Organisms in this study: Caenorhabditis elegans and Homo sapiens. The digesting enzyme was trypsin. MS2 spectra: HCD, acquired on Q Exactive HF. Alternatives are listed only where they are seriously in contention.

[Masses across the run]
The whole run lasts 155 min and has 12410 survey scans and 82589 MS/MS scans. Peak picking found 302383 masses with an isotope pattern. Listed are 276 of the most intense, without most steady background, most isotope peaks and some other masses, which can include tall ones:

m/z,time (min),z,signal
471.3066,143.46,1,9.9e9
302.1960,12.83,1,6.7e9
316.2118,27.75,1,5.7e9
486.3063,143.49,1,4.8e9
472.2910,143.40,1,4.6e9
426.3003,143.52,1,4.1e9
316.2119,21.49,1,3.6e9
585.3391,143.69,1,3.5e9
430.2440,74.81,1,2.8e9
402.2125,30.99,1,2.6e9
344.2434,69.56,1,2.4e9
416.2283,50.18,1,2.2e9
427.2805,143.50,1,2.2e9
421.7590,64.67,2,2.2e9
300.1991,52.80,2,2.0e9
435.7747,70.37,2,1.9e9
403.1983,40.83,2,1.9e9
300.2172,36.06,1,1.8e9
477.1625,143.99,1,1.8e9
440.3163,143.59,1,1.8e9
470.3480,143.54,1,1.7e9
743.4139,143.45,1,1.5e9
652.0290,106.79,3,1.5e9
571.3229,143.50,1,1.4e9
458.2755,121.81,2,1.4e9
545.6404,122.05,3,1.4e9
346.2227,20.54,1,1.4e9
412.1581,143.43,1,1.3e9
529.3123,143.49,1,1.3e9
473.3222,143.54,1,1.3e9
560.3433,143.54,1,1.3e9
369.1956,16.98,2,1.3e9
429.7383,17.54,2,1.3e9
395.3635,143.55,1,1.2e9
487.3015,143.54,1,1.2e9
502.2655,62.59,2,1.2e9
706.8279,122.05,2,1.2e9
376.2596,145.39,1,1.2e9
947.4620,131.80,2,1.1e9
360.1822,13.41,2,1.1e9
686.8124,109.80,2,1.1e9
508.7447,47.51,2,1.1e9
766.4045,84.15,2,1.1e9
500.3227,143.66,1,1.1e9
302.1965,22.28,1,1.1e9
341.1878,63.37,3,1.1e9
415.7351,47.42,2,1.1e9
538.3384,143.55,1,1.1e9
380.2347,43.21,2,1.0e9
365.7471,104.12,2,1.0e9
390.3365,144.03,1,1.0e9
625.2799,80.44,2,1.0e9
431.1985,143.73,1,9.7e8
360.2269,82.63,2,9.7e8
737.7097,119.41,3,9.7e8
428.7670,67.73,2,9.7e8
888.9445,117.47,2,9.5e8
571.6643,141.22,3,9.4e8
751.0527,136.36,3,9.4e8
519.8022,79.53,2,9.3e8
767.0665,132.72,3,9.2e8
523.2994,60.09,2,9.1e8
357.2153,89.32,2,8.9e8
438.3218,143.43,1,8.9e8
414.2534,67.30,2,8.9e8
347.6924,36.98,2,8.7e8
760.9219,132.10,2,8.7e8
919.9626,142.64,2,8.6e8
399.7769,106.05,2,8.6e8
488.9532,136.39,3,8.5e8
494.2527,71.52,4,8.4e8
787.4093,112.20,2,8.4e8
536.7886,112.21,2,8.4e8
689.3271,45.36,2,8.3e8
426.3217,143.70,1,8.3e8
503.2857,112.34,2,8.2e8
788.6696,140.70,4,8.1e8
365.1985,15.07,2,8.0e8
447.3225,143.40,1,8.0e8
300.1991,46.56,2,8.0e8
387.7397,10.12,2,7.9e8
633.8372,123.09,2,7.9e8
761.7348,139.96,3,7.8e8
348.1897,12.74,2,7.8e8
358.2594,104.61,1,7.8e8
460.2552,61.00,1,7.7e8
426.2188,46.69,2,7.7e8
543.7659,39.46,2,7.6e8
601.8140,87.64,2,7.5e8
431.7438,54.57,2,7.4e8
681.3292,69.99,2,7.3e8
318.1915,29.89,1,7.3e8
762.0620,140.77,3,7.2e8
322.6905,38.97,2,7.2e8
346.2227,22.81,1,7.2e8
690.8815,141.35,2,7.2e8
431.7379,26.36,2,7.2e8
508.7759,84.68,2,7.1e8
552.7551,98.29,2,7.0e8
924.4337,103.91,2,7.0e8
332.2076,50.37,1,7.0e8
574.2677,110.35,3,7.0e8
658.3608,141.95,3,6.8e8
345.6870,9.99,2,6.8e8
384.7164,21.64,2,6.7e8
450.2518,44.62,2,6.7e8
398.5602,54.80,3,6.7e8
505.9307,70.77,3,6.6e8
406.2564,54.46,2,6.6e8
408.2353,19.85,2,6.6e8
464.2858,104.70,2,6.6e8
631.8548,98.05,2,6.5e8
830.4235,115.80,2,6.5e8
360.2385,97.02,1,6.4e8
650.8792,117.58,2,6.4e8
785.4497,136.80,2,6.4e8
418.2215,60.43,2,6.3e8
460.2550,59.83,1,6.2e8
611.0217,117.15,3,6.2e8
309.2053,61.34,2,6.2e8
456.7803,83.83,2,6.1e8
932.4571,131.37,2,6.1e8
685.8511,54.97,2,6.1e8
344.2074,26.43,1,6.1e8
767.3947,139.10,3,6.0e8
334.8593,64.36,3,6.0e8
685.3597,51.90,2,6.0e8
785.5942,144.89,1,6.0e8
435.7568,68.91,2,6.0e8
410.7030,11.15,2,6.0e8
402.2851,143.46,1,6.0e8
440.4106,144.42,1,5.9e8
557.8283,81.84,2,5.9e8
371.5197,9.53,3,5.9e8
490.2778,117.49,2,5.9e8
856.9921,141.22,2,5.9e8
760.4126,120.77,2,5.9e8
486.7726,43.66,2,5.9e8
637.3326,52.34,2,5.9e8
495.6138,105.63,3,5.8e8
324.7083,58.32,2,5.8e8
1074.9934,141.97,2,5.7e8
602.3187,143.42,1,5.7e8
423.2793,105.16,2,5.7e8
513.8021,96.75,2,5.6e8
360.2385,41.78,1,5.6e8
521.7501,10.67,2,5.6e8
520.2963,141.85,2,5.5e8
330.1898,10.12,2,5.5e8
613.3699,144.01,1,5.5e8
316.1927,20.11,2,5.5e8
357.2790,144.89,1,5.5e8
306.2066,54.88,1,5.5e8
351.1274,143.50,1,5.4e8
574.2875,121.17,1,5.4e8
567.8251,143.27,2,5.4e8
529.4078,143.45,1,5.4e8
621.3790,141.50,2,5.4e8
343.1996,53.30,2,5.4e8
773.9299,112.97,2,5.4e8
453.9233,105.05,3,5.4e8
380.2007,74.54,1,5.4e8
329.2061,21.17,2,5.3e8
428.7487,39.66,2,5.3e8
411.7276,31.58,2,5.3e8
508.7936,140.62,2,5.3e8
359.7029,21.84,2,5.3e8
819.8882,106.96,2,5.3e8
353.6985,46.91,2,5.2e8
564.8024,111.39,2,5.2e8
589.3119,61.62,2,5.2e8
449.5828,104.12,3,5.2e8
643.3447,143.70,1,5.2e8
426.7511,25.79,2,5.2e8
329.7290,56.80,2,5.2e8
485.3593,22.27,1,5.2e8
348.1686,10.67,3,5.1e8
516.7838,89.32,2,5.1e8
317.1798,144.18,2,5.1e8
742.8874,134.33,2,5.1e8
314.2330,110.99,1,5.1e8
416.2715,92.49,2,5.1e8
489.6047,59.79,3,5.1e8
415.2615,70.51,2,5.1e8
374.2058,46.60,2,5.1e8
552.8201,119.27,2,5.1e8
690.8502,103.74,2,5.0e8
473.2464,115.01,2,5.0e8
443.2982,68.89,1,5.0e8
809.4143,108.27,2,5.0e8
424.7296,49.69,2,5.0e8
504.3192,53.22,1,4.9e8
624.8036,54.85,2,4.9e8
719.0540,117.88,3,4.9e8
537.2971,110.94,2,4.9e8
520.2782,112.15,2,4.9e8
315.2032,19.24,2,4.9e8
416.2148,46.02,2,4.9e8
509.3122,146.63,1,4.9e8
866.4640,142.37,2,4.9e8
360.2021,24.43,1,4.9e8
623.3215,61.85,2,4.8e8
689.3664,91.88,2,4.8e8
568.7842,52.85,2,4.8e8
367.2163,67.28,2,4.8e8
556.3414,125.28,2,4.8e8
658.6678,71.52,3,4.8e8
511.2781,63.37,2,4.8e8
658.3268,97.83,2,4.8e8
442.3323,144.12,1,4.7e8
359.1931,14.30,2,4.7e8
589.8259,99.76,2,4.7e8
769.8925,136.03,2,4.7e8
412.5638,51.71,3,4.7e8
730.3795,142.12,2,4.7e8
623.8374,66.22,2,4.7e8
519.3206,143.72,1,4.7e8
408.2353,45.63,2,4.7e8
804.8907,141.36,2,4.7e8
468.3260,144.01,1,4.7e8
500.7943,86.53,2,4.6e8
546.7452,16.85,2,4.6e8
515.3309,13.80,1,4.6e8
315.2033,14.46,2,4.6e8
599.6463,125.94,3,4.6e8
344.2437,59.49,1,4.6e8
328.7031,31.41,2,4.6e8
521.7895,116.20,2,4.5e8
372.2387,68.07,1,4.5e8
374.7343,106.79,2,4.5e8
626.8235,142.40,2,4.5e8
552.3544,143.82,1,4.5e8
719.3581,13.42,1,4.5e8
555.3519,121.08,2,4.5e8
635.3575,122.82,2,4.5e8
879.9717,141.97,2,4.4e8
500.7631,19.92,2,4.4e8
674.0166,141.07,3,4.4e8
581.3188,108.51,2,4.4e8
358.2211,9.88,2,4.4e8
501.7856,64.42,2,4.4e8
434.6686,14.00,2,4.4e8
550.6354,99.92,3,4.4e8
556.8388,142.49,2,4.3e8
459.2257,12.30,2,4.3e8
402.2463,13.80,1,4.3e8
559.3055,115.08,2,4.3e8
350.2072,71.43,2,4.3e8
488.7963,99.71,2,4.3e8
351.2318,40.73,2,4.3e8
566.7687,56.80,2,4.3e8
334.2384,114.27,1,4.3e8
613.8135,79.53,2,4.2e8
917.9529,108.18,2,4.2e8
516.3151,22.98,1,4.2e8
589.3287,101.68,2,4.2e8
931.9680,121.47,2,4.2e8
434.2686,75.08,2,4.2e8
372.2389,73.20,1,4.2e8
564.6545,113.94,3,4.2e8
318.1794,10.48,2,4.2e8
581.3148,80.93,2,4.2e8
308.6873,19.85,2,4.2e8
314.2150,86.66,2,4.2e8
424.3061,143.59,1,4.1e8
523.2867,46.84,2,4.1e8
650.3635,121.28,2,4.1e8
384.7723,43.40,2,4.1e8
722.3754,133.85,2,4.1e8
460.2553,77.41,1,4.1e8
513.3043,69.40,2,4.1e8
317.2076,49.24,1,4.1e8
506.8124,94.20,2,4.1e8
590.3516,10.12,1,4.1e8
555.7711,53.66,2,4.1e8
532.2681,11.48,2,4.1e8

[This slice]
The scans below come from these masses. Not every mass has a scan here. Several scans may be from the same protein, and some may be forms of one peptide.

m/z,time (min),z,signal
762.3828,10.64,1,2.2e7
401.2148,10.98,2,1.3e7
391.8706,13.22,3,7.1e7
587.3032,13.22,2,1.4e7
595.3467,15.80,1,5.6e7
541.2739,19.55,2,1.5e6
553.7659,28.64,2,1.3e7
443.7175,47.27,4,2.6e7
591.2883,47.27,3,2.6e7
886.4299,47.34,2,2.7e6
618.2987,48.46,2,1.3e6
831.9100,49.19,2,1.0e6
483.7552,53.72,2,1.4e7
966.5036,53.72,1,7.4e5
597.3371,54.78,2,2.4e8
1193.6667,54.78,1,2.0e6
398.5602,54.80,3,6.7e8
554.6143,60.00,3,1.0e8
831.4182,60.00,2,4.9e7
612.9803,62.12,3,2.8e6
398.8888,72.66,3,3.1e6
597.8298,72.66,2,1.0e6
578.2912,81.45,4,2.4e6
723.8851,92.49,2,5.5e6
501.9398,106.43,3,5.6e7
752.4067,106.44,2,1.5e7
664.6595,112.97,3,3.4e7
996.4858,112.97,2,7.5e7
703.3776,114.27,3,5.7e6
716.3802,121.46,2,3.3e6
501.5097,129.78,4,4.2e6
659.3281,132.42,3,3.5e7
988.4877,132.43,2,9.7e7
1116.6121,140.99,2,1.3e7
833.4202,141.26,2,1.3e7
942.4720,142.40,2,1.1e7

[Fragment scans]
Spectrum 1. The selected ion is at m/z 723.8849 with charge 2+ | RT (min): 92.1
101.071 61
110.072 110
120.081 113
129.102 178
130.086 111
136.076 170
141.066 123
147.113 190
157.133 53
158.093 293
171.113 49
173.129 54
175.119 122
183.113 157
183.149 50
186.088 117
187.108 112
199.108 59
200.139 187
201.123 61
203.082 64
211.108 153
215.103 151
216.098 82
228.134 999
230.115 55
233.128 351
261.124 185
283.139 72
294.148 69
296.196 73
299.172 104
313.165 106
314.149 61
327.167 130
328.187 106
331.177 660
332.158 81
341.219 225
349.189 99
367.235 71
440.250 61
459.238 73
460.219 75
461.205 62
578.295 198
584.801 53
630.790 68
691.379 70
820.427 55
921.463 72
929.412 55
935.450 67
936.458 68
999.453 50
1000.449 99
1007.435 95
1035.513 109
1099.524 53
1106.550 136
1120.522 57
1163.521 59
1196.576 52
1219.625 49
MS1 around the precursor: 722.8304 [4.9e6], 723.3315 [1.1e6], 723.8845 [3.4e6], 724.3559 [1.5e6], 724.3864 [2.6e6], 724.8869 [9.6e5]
First choice: LNLANTEITQW(+15.99)K
Match confidence: good
Labelled peaks:
101.071  imm. Q
129.102  y1-H2O
130.086  y1-NH3
147.113  y1
200.139  a2
211.108  b2-NH3
228.134  b2
299.172  internal-NLA
331.177  y2-H2O
332.158  y2-NH3
341.219  b3
349.189  y2
459.238  y3-H2O
460.219  y3-NH3
578.295  y4
691.379  y5
820.427  y6
921.463  y7
1035.513  y8
1106.550  y9
1219.625  y10

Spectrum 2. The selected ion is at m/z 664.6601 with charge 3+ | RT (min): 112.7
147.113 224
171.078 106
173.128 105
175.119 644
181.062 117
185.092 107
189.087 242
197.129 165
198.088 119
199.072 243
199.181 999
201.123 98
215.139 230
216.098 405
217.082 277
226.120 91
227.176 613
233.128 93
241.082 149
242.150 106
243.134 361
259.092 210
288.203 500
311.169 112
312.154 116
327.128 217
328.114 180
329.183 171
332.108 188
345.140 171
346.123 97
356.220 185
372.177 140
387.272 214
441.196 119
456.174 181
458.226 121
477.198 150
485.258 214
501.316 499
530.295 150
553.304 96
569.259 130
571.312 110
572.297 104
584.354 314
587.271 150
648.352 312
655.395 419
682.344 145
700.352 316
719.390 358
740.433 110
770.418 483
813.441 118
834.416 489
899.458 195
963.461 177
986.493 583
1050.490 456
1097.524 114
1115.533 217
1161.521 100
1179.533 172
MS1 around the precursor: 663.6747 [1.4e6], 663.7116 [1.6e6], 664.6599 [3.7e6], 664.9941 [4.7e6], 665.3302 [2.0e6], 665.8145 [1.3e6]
First choice: LLEESQLESEDAM(+15.99)NVLR
Match confidence: firm
Labelled peaks:
175.119  y1
189.087  internal-ES-CO
198.088  internal-SQ-H2O
199.072  internal-ES-H2O
199.181  a2
215.139  internal-LE-CO
216.098  internal-SQ
217.082  internal-ES
227.176  b2
241.082  internal-EE-H2O
242.150  internal-QL
243.134  internal-LE
259.092  internal-EE
288.203  y2
311.169  internal-SQL-H2O
327.128  internal-ESQ-H2O
328.114  internal-EES-H2O
329.183  internal-SQL
332.108  internal-SED
345.140  internal-ESQ
346.123  internal-EES
356.220  b3
372.177  internal-LEE
387.272  y3
458.226  internal-ESQL
485.258  b4
501.316  y4
572.297  b5
584.354  y5-CH4SO
648.352  y5
682.344  b6-H2O
700.352  b6
719.390  y6
770.418  y7-CH4SO
813.441  b7
834.416  y7
899.458  y8-CH4SO
963.461  y8
986.493  y9-CH4SO
1050.490  y9
1115.533  y10-CH4SO
1161.521  y10-H2O
1179.533  y10

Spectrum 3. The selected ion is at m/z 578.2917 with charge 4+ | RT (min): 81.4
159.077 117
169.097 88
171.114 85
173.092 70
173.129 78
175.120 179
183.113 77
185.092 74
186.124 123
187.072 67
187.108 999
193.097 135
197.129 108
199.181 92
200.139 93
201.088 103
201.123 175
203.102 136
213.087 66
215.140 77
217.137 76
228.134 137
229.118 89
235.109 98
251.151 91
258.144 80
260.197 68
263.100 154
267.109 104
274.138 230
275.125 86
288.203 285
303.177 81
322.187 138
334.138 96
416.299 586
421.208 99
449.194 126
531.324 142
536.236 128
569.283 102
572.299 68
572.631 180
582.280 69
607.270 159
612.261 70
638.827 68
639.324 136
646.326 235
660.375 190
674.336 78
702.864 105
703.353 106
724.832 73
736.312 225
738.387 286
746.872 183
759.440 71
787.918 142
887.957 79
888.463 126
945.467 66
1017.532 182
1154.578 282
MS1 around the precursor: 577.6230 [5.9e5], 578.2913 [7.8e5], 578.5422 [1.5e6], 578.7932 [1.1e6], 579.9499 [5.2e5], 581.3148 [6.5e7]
First choice: SK(+58.01)FDAEVALHHEEVEDLRK
Match confidence: fair
Labelled peaks:
200.139  y3-NH3 2+
274.138  b2
322.187  internal-ALH
334.138  internal-FDA
416.299  y3
421.208  b3
531.324  y4
536.236  b4
569.283  y9-NH3 2+
607.270  b5
646.326  y10 2+
660.375  y5
702.864  y11 2+
736.312  b6
738.387  y12 2+
759.440  y6
787.918  y13 2+
887.957  y15 2+
888.463  y7
945.467  y16 2+
1017.532  y8
1154.578  y9

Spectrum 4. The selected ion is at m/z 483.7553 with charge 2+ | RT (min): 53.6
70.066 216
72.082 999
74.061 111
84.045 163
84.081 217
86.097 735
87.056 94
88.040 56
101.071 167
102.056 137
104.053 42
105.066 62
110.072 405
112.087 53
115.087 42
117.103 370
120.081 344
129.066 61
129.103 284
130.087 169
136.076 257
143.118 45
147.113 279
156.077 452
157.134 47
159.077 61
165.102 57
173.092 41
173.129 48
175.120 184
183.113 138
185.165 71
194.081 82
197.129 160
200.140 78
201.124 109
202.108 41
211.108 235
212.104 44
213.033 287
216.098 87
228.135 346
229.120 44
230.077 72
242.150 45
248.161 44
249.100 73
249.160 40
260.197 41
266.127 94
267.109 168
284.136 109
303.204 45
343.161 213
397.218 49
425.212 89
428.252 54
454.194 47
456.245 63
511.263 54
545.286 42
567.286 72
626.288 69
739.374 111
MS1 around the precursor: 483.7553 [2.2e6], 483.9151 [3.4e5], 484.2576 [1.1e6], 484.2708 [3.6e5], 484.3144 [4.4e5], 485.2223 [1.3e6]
First choice: VQLDNLQH
Match confidence: firm
Labelled peaks:
72.082  imm. V
84.045  imm. Q-NH3
86.097  imm. L/I
87.056  imm. N
88.040  imm. D
101.071  imm. Q
110.072  imm. H
156.077  y1
200.140  a2
201.124  internal-LD-CO
211.108  b2-NH3
228.135  b2
229.120  internal-LD
230.077  internal-DN
242.150  internal-QL
266.127  y2-H2O
267.109  y2-NH3
284.136  y2
343.161  internal-LDN
397.218  y3
425.212  y7-H2O 2+
428.252  a4
456.245  b4
511.263  y4
626.288  y5
739.374  y6

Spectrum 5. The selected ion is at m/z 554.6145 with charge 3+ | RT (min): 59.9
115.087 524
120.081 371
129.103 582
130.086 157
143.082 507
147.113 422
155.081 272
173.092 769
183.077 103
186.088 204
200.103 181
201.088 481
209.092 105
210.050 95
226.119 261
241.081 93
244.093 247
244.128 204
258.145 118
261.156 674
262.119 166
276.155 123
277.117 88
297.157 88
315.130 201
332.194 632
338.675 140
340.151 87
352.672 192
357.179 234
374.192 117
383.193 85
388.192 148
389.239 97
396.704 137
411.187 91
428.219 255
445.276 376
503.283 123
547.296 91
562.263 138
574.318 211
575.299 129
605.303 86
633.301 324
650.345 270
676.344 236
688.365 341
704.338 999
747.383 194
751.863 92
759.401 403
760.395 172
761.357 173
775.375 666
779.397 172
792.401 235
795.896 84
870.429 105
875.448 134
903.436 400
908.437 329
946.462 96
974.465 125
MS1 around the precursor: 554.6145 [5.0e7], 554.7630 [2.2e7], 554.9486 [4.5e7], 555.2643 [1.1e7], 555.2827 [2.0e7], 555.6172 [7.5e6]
First choice: AAERFEAQANELANK
Match confidence: firm
Labelled peaks:
115.087  a2
120.081  imm. F
129.103  y1-H2O
130.086  y1-NH3
143.082  b2
147.113  y1
186.088  internal-AN
200.103  internal-AQ
244.093  internal-NE
244.128  a3
261.156  y2
277.117  internal-FE
315.130  internal-ANE
332.194  y3
352.672  b6 2+
357.179  internal-NEL
388.192  b7 2+
445.276  y4
547.296  a5
562.263  internal-ERFE
574.318  y5
575.299  b5
676.344  a6
688.365  y6
704.338  b6
747.383  a7
751.863  y13-NH3 2+
759.401  y7
775.375  b7
795.896  y14 2+
870.429  y8-NH3
903.436  b8
974.465  b9
Likely interfering peptide: AEEEFNIEK, charge 2, m/z 554.76; its peaks: b2 201.088, y2 276.155, y3 389.239, y4 503.283, y6 779.397, y7 908.437

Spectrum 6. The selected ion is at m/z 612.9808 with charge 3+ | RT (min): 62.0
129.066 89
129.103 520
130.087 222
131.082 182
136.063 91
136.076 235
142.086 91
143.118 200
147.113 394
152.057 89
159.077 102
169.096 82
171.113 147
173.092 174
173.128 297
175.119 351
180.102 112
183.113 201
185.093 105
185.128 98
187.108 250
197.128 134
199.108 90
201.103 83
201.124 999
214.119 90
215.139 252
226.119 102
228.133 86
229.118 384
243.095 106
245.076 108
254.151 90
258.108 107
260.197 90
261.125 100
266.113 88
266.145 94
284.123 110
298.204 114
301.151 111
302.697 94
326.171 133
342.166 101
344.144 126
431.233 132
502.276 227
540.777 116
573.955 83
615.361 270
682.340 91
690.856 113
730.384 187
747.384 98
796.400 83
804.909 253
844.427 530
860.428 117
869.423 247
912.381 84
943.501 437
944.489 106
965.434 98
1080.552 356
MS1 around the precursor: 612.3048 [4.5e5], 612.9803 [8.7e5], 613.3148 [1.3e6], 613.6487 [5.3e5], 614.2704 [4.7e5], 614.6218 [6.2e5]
First choice: VEDLNK(+58.01)HVNDLAQQR
Match confidence: fair
Labelled peaks:
175.119  y1
185.128  internal-LA
201.124  a2
214.119  internal-VN
228.133  internal-LN
229.118  b2
245.076  internal-ED
301.151  internal-NK(+58.01)
344.144  b3
431.233  y3
502.276  y4
540.777  y9 2+
615.361  y5
682.340  y11-NH3 2+
690.856  y11 2+
730.384  y6
747.384  y12 2+
796.400  y13-NH3 2+
804.909  y13 2+
844.427  y7
860.428  y14-H2O 2+
869.423  y14 2+
943.501  y8
1080.552  y9

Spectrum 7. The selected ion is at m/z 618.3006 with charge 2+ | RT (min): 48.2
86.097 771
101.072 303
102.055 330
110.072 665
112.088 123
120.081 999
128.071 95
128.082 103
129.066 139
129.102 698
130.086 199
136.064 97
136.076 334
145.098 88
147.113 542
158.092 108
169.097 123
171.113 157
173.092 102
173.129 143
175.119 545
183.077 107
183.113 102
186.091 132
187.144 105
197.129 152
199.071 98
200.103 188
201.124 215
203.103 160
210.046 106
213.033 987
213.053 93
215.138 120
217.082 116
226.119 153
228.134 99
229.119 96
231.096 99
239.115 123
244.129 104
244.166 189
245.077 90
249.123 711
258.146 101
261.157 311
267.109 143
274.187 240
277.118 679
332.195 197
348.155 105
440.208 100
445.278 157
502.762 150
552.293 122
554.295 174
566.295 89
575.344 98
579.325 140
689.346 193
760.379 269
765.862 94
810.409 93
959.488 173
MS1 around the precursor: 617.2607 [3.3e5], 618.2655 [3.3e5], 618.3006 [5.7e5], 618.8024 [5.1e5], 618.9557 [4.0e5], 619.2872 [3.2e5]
Compared with scan 5, this peptide measures about 426.24 Da lighter. Recurring here: that scan's y1, y2, y3 and y4.
First choice: FEAQAN(+0.98)ELANK
Match confidence: good
Labelled peaks:
86.097  imm. L/I
101.072  imm. Q
102.055  imm. E
120.081  imm. F
129.102  y1-H2O
130.086  y1-NH3
147.113  y1
244.129  y2-NH3
249.123  a2
261.157  y2
277.118  b2
332.195  y3
348.155  b3
445.278  y4
689.346  y6
760.379  y7
959.488  y9

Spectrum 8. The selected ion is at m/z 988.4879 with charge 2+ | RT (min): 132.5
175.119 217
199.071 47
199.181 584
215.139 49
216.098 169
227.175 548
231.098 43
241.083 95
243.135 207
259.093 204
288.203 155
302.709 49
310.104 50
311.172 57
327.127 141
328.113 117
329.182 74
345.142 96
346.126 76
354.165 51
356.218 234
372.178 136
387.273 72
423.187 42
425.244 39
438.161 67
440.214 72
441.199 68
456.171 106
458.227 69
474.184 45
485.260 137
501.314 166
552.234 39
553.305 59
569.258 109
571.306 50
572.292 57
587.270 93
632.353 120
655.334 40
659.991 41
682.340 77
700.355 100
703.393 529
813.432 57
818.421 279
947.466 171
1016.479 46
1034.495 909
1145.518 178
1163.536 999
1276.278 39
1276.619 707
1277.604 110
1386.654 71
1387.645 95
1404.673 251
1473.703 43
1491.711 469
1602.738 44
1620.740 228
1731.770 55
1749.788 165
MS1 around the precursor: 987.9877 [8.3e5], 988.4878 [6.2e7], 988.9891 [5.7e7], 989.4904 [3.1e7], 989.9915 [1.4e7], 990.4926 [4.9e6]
Against scan 2, the neutral mass is about 16.00 Da lighter. Recurring here: scan 2's b4, b5, b6, b7, y1, y2, y3 and y4. Moved by the same mass: scan 2's y5 to 632.353, y6 to 703.393, y7 to 818.421, y8 to 947.466, y9 to 1034.495.
First choice: LLEESQLESEDAMNVLR
Match confidence: firm
Labelled peaks:
175.119  y1
199.181  a2
215.139  internal-LE-CO
216.098  internal-SQ
227.175  b2
231.098  internal-EE-CO
241.083  internal-EE-H2O
243.135  internal-LE
259.093  internal-EE
288.203  y2
311.172  internal-SQL-H2O
327.127  internal-ESQ-H2O
328.113  internal-EES-H2O
329.182  internal-SQL
345.142  internal-ESQ
346.126  internal-EES
354.165  internal-LEE-H2O
356.218  b3
372.178  internal-LEE
387.273  y3
458.227  internal-ESQL
474.184  internal-EESQ
485.260  b4
501.314  y4
572.292  b5
632.353  y5
682.340  b6-H2O
700.355  b6
703.393  y6
813.432  b7
818.421  y7
947.466  y8
1016.479  y9-H2O
1034.495  y9
1145.518  y10-H2O
1163.536  y10
1276.619  y11
1386.654  y12-H2O
1387.645  y12-NH3
1404.673  y12
1473.703  y13-H2O
1491.711  y13
1602.738  y14-H2O
1620.740  y14
1731.770  y15-H2O
1749.788  y15

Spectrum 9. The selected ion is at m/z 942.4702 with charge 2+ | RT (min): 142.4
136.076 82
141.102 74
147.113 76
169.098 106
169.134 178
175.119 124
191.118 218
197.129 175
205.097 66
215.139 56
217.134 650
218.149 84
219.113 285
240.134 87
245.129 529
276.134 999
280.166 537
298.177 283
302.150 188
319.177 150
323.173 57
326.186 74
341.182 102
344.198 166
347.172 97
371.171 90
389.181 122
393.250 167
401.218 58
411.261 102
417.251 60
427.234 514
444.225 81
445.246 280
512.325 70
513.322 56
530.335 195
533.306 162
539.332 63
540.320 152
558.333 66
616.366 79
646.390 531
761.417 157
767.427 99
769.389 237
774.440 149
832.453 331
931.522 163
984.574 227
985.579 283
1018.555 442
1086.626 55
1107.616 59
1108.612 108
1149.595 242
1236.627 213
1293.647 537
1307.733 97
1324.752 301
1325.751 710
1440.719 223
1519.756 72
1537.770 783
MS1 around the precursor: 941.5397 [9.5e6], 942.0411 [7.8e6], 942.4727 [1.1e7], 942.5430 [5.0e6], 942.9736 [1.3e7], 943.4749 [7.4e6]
First choice: AFGAPFGSMSVADLGSLTR
Match confidence: firm
Labelled peaks:
141.102  internal-AP-CO
169.098  internal-AP
175.119  y1
191.118  a2
197.129  internal-LT-H2O
205.097  internal-FG
215.139  internal-LT
217.134  internal-PF-CO
219.113  b2
245.129  internal-PF
276.134  b3
302.150  internal-PFG
319.177  a4
347.172  b4
389.181  internal-PFGS
444.225  b5
533.306  y5
646.390  y6
761.417  y7
769.389  y15 2+
832.453  y8
931.522  y9
1018.555  y10
1149.595  y11
1236.627  y12
1293.647  y13
1440.719  y14
1519.756  y15-H2O
1537.770  y15

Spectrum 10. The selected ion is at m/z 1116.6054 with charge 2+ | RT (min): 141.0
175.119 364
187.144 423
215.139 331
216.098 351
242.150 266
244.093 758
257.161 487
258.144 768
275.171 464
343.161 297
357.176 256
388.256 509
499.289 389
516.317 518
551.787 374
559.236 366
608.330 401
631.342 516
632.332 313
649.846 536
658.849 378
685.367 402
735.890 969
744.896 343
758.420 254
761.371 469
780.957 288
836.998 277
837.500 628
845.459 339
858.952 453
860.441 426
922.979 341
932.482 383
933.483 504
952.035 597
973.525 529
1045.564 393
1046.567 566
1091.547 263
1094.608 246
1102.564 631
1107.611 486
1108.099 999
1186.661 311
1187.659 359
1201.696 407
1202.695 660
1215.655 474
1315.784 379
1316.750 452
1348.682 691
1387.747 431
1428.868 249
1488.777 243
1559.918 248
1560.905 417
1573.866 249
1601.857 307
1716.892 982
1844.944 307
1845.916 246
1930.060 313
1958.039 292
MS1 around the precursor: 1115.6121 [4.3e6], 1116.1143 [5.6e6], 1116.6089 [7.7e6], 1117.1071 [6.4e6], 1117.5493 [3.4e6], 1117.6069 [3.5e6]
First choice: (-17.03)-QRVQHEVIELTATIDQLQK
Match confidence: firm
Labelled peaks:
187.144  internal-LT-CO
215.139  internal-LT
216.098  internal-DQ-CO
242.150  internal-QL
244.093  internal-DQ
257.161  y2-H2O
258.144  y2-NH3
275.171  y2
357.176  internal-IDQ
388.256  y3
499.289  y4-NH3
516.317  y4
551.787  b9 2+
608.330  b10 2+
631.342  y5
632.332  b5
649.846  b11-H2O 2+
658.849  b11 2+
685.367  b12-H2O 2+
735.890  b13-H2O 2+
744.896  b13 2+
761.371  b6
858.952  b15 2+
860.441  b7
922.979  b16 2+
973.525  b8
1102.564  b9
1107.611  precursor-H2O 2+
1108.099  precursor-NH3 2+
1187.659  a10
1215.655  b10
1387.747  b12
1488.777  b13
1573.866  a14
1601.857  b14
1716.892  b15
1844.944  b16
1958.039  b17

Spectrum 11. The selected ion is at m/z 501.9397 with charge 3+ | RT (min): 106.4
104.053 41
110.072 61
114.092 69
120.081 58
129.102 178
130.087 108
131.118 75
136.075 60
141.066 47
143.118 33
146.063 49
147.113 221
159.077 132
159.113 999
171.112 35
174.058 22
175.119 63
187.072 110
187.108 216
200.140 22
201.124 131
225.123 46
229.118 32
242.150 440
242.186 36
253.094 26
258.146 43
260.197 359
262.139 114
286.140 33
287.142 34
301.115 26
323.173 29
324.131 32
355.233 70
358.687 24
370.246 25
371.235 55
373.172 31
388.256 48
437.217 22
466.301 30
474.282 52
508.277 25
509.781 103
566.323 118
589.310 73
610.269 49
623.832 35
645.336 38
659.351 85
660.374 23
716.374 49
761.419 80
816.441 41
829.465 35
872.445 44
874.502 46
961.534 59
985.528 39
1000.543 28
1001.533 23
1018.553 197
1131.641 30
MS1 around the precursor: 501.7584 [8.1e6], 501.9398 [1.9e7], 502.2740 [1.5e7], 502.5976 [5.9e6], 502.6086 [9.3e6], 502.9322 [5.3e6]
First choice: SVADLGSLTRLEDK
Match confidence: firm
Labelled peaks:
129.102  y1-H2O
130.087  y1-NH3
143.118  internal-VA-CO
147.113  y1
159.077  internal-AD-CO
159.113  a2
171.112  internal-VA
187.072  internal-AD
187.108  b2
201.124  internal-SL
229.118  internal-DL
258.146  b3
262.139  y2
286.140  internal-VAD
373.172  b4
509.781  y9 2+
566.323  y10 2+
623.832  y11 2+
659.351  y12 2+
660.374  y5
761.419  y6
874.502  y7
961.534  y8
1000.543  b10
1001.533  y9-NH3
1018.553  y9
1131.641  y10

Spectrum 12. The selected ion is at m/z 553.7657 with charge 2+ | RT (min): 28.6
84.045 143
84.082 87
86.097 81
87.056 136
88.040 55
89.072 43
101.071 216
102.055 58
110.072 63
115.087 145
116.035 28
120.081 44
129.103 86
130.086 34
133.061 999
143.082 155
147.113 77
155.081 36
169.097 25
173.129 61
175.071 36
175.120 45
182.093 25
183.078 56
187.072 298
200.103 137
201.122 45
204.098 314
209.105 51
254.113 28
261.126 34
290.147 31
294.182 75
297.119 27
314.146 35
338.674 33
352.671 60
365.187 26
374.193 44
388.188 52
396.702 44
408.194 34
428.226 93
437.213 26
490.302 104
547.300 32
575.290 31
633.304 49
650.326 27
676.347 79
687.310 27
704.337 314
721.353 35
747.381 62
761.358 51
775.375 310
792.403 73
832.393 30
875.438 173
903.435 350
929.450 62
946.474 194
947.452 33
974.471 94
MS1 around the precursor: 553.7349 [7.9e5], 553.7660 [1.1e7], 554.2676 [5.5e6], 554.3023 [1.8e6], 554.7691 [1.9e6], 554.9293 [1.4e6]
Compared with scan 5, the neutral mass is about 555.30 Da lighter. Shared peaks include that scan's b2, b5, b6, b6 2+, b7, b7 2+, b8 and b9. Shifted by that mass: scan 5's y6 to 133.061 (y1 here), y7 to 204.098 (y2 here).
First choice: AAERFEAQAN
Match confidence: firm
Labelled peaks:
84.045  imm. E-H2O
87.056  imm. N
101.071  imm. Q
102.055  imm. E
115.087  a2
116.035  y1-NH3
120.081  imm. F
133.061  y1
143.082  b2
187.072  y2-NH3
200.103  internal-AQ
204.098  y2
254.113  b3-H2O
314.146  y3-H2O
352.671  b6 2+
388.188  b7 2+
428.226  b4
547.300  a5
575.290  b5
687.310  b6-NH3
704.337  b6
747.381  a7
775.375  b7
875.438  a8
903.435  b8
946.474  a9
974.471  b9

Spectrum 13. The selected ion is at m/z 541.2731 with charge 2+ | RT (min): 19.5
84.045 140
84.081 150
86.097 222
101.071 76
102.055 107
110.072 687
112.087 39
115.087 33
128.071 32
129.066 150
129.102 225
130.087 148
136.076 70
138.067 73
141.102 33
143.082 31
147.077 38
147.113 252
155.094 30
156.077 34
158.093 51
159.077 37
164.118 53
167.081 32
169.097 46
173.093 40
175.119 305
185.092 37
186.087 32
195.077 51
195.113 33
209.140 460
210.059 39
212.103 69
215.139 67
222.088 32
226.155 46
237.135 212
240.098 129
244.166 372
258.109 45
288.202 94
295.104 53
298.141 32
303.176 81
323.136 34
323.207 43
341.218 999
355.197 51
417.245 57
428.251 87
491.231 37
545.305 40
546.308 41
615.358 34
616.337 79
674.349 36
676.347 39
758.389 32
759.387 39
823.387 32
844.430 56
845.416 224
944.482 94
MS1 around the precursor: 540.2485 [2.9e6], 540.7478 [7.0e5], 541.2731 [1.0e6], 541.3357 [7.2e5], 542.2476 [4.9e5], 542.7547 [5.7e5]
First choice: HVN(+0.98)DLAQQR
Match confidence: tentative
Other contenders: HVNDLAQ(+0.98)QR (speculative)
The site of the modification is ambiguous.
Labelled peaks, taking the likeliest candidate:
84.045  imm. Q-NH3
86.097  imm. L/I
101.071  imm. Q
110.072  imm. H
112.087  imm. R-NH3
158.093  y1-NH3
175.119  y1
209.140  a2
237.135  b2
303.176  y2
615.358  y5
845.416  y7
944.482  y8

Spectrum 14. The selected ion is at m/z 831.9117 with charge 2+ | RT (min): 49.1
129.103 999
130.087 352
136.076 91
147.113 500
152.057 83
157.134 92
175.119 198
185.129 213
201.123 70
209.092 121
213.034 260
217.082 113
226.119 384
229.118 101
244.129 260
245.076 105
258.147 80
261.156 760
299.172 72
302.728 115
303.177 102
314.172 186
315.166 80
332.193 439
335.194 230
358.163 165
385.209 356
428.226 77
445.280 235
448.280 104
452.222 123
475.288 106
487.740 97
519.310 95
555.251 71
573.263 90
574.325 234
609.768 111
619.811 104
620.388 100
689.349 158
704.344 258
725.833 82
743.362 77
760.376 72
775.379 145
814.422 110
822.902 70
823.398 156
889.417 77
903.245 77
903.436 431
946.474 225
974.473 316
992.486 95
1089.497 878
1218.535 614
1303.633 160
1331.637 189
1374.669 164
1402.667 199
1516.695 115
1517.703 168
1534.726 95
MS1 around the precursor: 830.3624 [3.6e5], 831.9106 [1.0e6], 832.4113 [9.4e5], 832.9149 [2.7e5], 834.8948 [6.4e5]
Against scan 5, this peptide measures about 0.99 Da heavier. Recurring here: scan 5's b7, b8, b9, y1, y2, y3, y4 and y5. Shifted by that mass: scan 5's y6 to 689.349, y7 to 760.376.
First choice: AAERFEAQAN(+0.98)ELANK
Match confidence: firm
Labelled peaks:
129.103  y1-H2O
130.087  y1-NH3
147.113  y1
157.134  internal-LA-CO
185.129  internal-LA
217.082  internal-N(+0.98)E-CO
244.129  a3
245.076  internal-N(+0.98)E
261.156  y2
299.172  internal-LAN
314.172  internal-ELA
315.166  y3-NH3
332.193  y3
358.163  internal-N(+0.98)EL
428.226  b4
445.280  y4
452.222  b8 2+
487.740  b9 2+
574.325  y5
609.768  b11 2+
689.349  y6
704.344  b6
743.362  y7-NH3
760.376  y7
775.379  b7
822.902  precursor-H2O 2+
823.398  precursor-NH3 2+
903.436  b8
946.474  a9
974.473  b9
1089.497  b10
1218.535  b11
1303.633  a12
1331.637  b12
1374.669  y12-NH3
1402.667  b13
1516.695  b14
1517.703  b14 13C

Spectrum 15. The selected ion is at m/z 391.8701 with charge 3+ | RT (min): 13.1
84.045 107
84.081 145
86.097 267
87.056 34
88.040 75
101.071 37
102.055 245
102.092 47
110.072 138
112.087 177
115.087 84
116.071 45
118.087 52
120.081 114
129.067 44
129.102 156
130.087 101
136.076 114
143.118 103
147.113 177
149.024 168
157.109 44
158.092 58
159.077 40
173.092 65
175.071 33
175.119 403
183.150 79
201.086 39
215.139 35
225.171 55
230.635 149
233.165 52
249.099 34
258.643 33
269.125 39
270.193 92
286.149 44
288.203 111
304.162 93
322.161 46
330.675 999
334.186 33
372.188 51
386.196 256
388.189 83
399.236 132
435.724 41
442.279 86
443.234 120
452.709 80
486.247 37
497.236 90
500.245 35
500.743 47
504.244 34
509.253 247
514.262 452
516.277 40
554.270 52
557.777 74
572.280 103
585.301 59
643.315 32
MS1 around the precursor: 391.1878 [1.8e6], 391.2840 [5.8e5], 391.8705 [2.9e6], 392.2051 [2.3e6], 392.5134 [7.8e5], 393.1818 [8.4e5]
First choice: RLEDAERER
Match confidence: firm
Labelled peaks:
84.045  imm. E-H2O
86.097  imm. L/I
88.040  imm. D
102.055  imm. E
112.087  imm. R-NH3
157.109  y1-H2O
158.092  y1-NH3
173.092  internal-AE-CO
175.119  y1
201.086  internal-AE
230.635  y3 2+
270.193  b2
286.149  y2-H2O
304.162  y2
322.161  y5-NH3 2+
330.675  y5 2+
386.196  precursor-NH3 3+
388.189  y6 2+
399.236  b3
435.724  b7 2+
443.234  y3-NH3
452.709  y7 2+
497.236  b4-NH3
500.245  b8 2+
500.743  y8-NH3 2+
509.253  y8 2+
514.262  b4
572.280  y4-NH3
585.301  b5
643.315  y5-NH3

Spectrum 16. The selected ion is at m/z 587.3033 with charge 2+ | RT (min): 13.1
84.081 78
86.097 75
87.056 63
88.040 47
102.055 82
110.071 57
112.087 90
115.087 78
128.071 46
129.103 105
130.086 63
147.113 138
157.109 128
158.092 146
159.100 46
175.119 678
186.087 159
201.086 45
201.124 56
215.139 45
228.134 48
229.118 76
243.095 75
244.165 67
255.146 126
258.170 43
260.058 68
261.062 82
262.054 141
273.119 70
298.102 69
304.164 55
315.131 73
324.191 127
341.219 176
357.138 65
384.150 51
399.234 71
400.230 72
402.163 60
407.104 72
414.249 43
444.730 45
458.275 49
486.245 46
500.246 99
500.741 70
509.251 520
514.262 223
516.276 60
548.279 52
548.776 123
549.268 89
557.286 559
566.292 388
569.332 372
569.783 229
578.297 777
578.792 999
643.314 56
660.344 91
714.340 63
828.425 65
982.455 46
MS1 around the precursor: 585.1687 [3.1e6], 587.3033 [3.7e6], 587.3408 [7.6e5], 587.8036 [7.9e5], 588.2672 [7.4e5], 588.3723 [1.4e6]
The same neutral mass as scan 15, in a different charge state and at about the same time. The peaks in common include scan 15's b3, b4, b8 2+, y1, y2 and y8 2+.
First choice: RLEDAERER
Match confidence: firm
Labelled peaks:
86.097  imm. L/I
88.040  imm. D
102.055  imm. E
112.087  imm. R-NH3
157.109  y1-H2O
158.092  y1-NH3
175.119  y1
201.086  internal-AE
304.164  y2
399.234  b3
500.246  b8 2+
500.741  y8-NH3 2+
509.251  y8 2+
514.262  b4
578.297  precursor-H2O 2+
578.792  precursor-NH3 2+
643.314  y5-NH3
660.344  y5
714.340  b6
982.455  b8-NH3

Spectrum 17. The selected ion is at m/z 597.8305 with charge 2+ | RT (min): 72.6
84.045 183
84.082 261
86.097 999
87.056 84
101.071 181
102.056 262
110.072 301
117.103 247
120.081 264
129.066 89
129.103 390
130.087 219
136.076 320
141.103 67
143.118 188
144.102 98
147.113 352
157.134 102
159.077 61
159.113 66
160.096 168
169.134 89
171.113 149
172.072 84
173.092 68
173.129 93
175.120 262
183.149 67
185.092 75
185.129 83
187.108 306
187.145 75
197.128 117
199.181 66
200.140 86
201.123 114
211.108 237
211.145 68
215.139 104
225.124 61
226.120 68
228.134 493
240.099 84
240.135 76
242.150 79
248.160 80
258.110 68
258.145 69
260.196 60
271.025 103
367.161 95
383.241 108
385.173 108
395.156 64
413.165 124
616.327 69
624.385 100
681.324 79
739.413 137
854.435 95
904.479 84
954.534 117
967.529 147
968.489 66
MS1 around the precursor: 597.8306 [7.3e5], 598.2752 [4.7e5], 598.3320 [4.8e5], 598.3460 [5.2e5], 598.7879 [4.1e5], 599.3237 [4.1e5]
Relative to scan 4, this peptide measures about 228.15 Da heavier. The peaks in common include scan 4's b2. Shifted by that mass: that scan's y4 to 739.413 (y6 here), y5 to 854.435 (y7 here), y6 to 967.529 (y8 here).
First choice: VQLDN(+0.98)LQHVK
Match confidence: good
Labelled peaks:
84.045  imm. Q-NH3
84.082  imm. K-NH3
86.097  imm. L/I
101.071  imm. Q
110.072  imm. H
129.103  y1-H2O
130.087  y1-NH3
147.113  y1
200.140  a2
211.108  b2-NH3
228.134  b2
383.241  y3
624.385  y5
739.413  y6
854.435  y7
967.529  y8

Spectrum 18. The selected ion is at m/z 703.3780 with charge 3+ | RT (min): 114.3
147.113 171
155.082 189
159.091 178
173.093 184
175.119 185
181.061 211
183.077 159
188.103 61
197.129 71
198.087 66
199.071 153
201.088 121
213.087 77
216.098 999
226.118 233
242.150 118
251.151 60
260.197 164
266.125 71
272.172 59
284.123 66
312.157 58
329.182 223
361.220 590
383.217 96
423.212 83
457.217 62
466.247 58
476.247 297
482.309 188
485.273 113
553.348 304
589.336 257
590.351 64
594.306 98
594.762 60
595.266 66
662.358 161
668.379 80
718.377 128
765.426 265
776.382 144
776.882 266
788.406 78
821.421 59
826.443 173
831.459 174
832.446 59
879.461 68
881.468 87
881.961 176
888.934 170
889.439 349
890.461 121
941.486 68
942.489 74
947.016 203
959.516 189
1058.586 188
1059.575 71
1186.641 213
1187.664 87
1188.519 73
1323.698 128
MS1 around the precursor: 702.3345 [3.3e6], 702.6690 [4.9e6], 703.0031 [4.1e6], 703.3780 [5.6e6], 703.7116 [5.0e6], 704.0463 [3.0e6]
First choice: SQLQSQLHQVQLELDSVR
Match confidence: firm
Labelled peaks:
175.119  y1
188.103  a2
198.087  b2-H2O
199.071  b2-NH3
216.098  b2
242.150  internal-QL
251.151  internal-LH
266.125  internal-HQ
312.157  b3-NH3
329.182  b3
361.220  y3
476.247  y4
589.336  y5
662.358  y11 2+
718.377  y6
826.443  y14 2+
831.459  y7
881.468  y15-H2O 2+
881.961  y15-NH3 2+
942.489  y8-NH3
947.016  y16 2+
959.516  y8
1058.586  y9
1186.641  y10
1323.698  y11

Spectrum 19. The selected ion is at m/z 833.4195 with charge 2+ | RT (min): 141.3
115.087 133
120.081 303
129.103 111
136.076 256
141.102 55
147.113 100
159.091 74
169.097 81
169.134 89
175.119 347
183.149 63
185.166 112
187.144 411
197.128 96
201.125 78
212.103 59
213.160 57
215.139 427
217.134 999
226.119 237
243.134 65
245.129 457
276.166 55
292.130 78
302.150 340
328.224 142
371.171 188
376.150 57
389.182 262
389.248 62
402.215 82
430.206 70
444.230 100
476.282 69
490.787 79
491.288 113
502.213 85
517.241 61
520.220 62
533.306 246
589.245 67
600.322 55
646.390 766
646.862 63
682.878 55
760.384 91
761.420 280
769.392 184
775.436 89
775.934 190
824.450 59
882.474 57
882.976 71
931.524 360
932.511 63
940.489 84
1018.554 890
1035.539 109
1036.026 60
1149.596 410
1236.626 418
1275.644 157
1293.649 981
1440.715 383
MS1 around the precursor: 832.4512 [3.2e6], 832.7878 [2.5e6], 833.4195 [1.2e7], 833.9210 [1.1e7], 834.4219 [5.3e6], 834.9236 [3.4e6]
Compared with scan 9, the neutral mass is about 218.10 Da lighter. The peaks in common include that scan's y7, y9, y10, y11, y12, y13, y14 and y15 2+. Moved by the same mass: scan 9's b5 to 226.119 (b3 here).
First choice: GAPFGSMSVADLGSLTR
Match confidence: firm
Labelled peaks:
120.081  imm. F
141.102  internal-AP-CO
169.097  internal-AP
175.119  y1
187.144  internal-LT-CO
197.128  internal-LT-H2O
201.125  internal-SL
215.139  internal-LT
217.134  internal-PF-CO
226.119  b3
245.129  internal-PF
276.166  y2
292.130  internal-FGS
302.150  internal-PFG
389.182  internal-PFGS
389.248  y3
402.215  a5
430.206  b5
476.282  y4
517.241  b6
520.220  internal-PFGSM
533.306  y5
646.390  y6
760.384  y15-H2O 2+
761.420  y7
769.392  y15 2+
931.524  y9
1018.554  y10
1149.596  y11
1236.626  y12
1275.644  y13-H2O
1293.649  y13
1440.715  y14

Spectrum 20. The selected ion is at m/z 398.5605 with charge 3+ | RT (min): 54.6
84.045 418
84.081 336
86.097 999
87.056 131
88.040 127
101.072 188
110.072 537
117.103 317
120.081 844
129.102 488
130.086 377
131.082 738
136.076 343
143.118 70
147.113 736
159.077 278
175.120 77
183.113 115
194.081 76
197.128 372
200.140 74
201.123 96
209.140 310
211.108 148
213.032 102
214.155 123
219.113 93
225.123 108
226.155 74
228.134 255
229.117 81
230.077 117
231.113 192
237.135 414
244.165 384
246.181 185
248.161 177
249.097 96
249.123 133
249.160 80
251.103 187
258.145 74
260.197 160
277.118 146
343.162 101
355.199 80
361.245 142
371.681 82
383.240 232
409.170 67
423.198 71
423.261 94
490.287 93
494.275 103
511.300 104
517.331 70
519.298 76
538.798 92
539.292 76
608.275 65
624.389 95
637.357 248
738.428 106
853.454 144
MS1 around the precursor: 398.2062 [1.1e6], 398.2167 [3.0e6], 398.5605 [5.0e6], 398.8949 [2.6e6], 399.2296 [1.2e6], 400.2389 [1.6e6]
Against scan 17, the neutral mass is about 0.99 Da lighter. Shared peaks include scan 17's b2, y1, y3 and y5. Shifted by that mass: scan 17's y6 to 738.428, y7 to 853.454.
First choice: VQLDNLQHVK
Match confidence: firm
Labelled peaks:
84.045  imm. Q-NH3
84.081  imm. K-NH3
86.097  imm. L/I
87.056  imm. N
88.040  imm. D
101.072  imm. Q
110.072  imm. H
129.102  y1-H2O
130.086  y1-NH3
147.113  y1
200.140  a2
211.108  b2-NH3
228.134  b2
246.181  y2
343.162  internal-LDN
383.240  y3
494.275  y4-NH3
511.300  y4
538.798  y9-H2O 2+
539.292  y9-NH3 2+
624.389  y5
738.428  y6
853.454  y7

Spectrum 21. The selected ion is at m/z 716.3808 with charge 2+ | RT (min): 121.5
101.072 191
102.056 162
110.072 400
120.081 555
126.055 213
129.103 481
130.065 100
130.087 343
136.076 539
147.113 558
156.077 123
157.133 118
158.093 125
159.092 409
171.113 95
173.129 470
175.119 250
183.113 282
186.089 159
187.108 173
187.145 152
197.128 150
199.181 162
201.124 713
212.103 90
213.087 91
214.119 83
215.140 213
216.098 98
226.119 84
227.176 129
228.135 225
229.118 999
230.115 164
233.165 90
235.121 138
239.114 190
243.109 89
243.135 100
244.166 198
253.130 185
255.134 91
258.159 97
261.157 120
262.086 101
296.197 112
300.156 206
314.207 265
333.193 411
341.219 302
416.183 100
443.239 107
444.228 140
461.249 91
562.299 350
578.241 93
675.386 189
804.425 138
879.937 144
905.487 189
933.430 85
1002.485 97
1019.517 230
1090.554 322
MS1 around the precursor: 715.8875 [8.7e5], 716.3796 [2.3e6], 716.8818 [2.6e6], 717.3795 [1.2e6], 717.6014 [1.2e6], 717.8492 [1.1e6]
First choice: LN(+0.98)LANTEITQWK
Match confidence: firm
Labelled peaks:
101.072  imm. Q
102.056  imm. E
129.103  y1-H2O
130.087  y1-NH3
147.113  y1
159.092  imm. W
201.124  a2
229.118  b2
300.156  internal-N(+0.98)LA
314.207  a3
333.193  y2
443.239  y3-H2O
444.228  y3-NH3
461.249  y3
562.299  y4
675.386  y5
804.425  y6
1002.485  y8-NH3
1019.517  y8
1090.554  y9

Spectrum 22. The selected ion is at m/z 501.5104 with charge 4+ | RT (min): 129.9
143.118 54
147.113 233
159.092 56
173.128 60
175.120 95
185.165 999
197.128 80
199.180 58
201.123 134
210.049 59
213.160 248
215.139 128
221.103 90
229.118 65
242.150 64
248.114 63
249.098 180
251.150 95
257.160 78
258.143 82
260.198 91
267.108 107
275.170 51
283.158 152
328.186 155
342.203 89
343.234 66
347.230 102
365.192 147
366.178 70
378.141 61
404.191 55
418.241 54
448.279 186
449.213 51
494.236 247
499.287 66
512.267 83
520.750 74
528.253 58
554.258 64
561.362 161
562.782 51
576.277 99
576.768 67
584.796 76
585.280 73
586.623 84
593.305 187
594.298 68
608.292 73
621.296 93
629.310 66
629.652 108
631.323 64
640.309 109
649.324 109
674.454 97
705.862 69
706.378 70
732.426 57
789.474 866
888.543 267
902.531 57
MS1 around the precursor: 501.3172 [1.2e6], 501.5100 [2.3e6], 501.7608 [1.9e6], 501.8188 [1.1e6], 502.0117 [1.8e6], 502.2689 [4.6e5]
First choice: VQHEVIELTATIDQLQK and a calcium ion in place of two protons (+37.947 Da), position not fixed by the fragments
Match confidence: good
Labelled peaks:
147.113  y1
257.160  y2-H2O
258.143  y2-NH3
275.170  y2
342.203  internal-EVI
365.192  b3
366.178  internal-HEV
494.236  b4
499.287  y4-NH3
528.253  y9 2+
576.277  b5-NH3
584.796  y10 2+
593.305  b5
640.309  y11-H2O 2+
649.324  y11 2+
705.862  y12 2+
706.378  b6

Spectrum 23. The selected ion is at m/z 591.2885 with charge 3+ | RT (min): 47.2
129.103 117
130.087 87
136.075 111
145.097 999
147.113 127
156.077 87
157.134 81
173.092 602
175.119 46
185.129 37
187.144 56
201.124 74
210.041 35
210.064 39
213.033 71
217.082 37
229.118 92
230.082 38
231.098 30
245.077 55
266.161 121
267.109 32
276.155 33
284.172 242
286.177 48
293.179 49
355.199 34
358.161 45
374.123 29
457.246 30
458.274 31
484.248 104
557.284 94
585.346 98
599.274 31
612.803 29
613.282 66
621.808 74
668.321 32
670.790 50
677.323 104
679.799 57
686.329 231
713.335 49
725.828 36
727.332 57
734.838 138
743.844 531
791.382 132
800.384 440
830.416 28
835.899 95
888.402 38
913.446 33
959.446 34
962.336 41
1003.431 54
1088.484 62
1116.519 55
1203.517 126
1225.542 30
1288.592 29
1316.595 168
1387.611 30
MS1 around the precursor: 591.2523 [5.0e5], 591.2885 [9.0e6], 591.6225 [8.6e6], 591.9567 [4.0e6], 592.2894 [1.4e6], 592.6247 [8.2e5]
First choice: TALDEESIARSDAEHK
Match confidence: firm
Labelled peaks:
129.103  y1-H2O
130.087  y1-NH3
145.097  a2
147.113  y1
157.134  internal-AL-CO
173.092  b2
185.129  internal-AL
201.124  internal-SI
217.082  internal-ES
229.118  internal-LD
245.077  internal-DE
266.161  y2-H2O
267.109  internal-EH
284.172  y2
286.177  b3
358.161  internal-LDE
484.248  y4
557.284  y10 2+
599.274  y5
612.803  y11-H2O 2+
621.808  y11 2+
677.323  y12-H2O 2+
686.329  y12 2+
734.838  y13-H2O 2+
743.844  y13 2+
791.382  y14-H2O 2+
800.384  y14 2+
835.899  y15 2+
913.446  y8
1288.592  b12

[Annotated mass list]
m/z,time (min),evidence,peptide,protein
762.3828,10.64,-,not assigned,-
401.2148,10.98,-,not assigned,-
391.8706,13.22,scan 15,RLEDAERER,unc-15
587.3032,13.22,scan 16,RLEDAERER,unc-15
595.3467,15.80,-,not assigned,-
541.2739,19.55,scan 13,HVN(+0.98)DLAQQR (site uncertain),unc-15
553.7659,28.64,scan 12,AAERFEAQAN,unc-15
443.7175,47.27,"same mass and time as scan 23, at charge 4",TALDEESIARSDAEHK,unc-15
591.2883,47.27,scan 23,TALDEESIARSDAEHK,unc-15
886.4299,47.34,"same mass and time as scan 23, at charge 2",TALDEESIARSDAEHK,unc-15
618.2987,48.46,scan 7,FEAQAN(+0.98)ELANK,unc-15
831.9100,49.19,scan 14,AAERFEAQAN(+0.98)ELANK,unc-15
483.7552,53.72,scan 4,VQLDNLQH,unc-15
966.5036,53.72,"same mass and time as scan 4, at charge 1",VQLDNLQH,unc-15
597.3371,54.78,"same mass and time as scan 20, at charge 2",VQLDNLQHVK,unc-15
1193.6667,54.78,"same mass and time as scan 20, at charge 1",VQLDNLQHVK,unc-15
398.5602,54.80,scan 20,VQLDNLQHVK,unc-15
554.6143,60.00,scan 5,AAERFEAQANELANK,unc-15
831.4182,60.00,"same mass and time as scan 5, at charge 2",AAERFEAQANELANK,unc-15
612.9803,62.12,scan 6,VEDLNK(+58.01)HVNDLAQQR (uncertain),"unc-15, if the peptide is right"
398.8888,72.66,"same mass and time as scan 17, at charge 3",VQLDN(+0.98)LQHVK,unc-15
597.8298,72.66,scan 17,VQLDN(+0.98)LQHVK,unc-15
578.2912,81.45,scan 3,SK(+58.01)FDAEVALHHEEVEDLRK (uncertain),"unc-15, if the peptide is right"
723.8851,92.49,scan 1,LNLANTEITQW(+15.99)K,unc-15
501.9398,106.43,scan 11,SVADLGSLTRLEDK,unc-15
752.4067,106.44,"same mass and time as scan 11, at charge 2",SVADLGSLTRLEDK,unc-15
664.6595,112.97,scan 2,LLEESQLESEDAM(+15.99)NVLR,unc-15
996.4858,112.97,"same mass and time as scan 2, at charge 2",LLEESQLESEDAM(+15.99)NVLR,unc-15
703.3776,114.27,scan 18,SQLQSQLHQVQLELDSVR,unc-15
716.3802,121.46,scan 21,LN(+0.98)LANTEITQWK,unc-15
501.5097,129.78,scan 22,"VQHEVIELTATIDQLQK and a calcium ion in place of two protons (+37.947 Da), position not fixed by the fragments",unc-15
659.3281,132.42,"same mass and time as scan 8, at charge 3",LLEESQLESEDAMNVLR,unc-15
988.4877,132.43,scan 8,LLEESQLESEDAMNVLR,unc-15
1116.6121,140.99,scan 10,(-17.03)-QRVQHEVIELTATIDQLQK,unc-15
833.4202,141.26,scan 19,GAPFGSMSVADLGSLTR,unc-15
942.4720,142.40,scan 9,AFGAPFGSMSVADLGSLTR,unc-15

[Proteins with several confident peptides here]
- Scans 1, 2, 4, 5, 7, 8, 9, 10, 11, 12, 13, 14, 15, 16, 17, 18, 19, 20, 21, 22 and 23: 16 peptides of Paramyosin (unc-15, P10567). These scans cover residues 19-41, 104-120, 149-167, 175-189, 196-204, 223-232 and 245-299 of its 872 residues. Scans 3 and 6 may belong here too.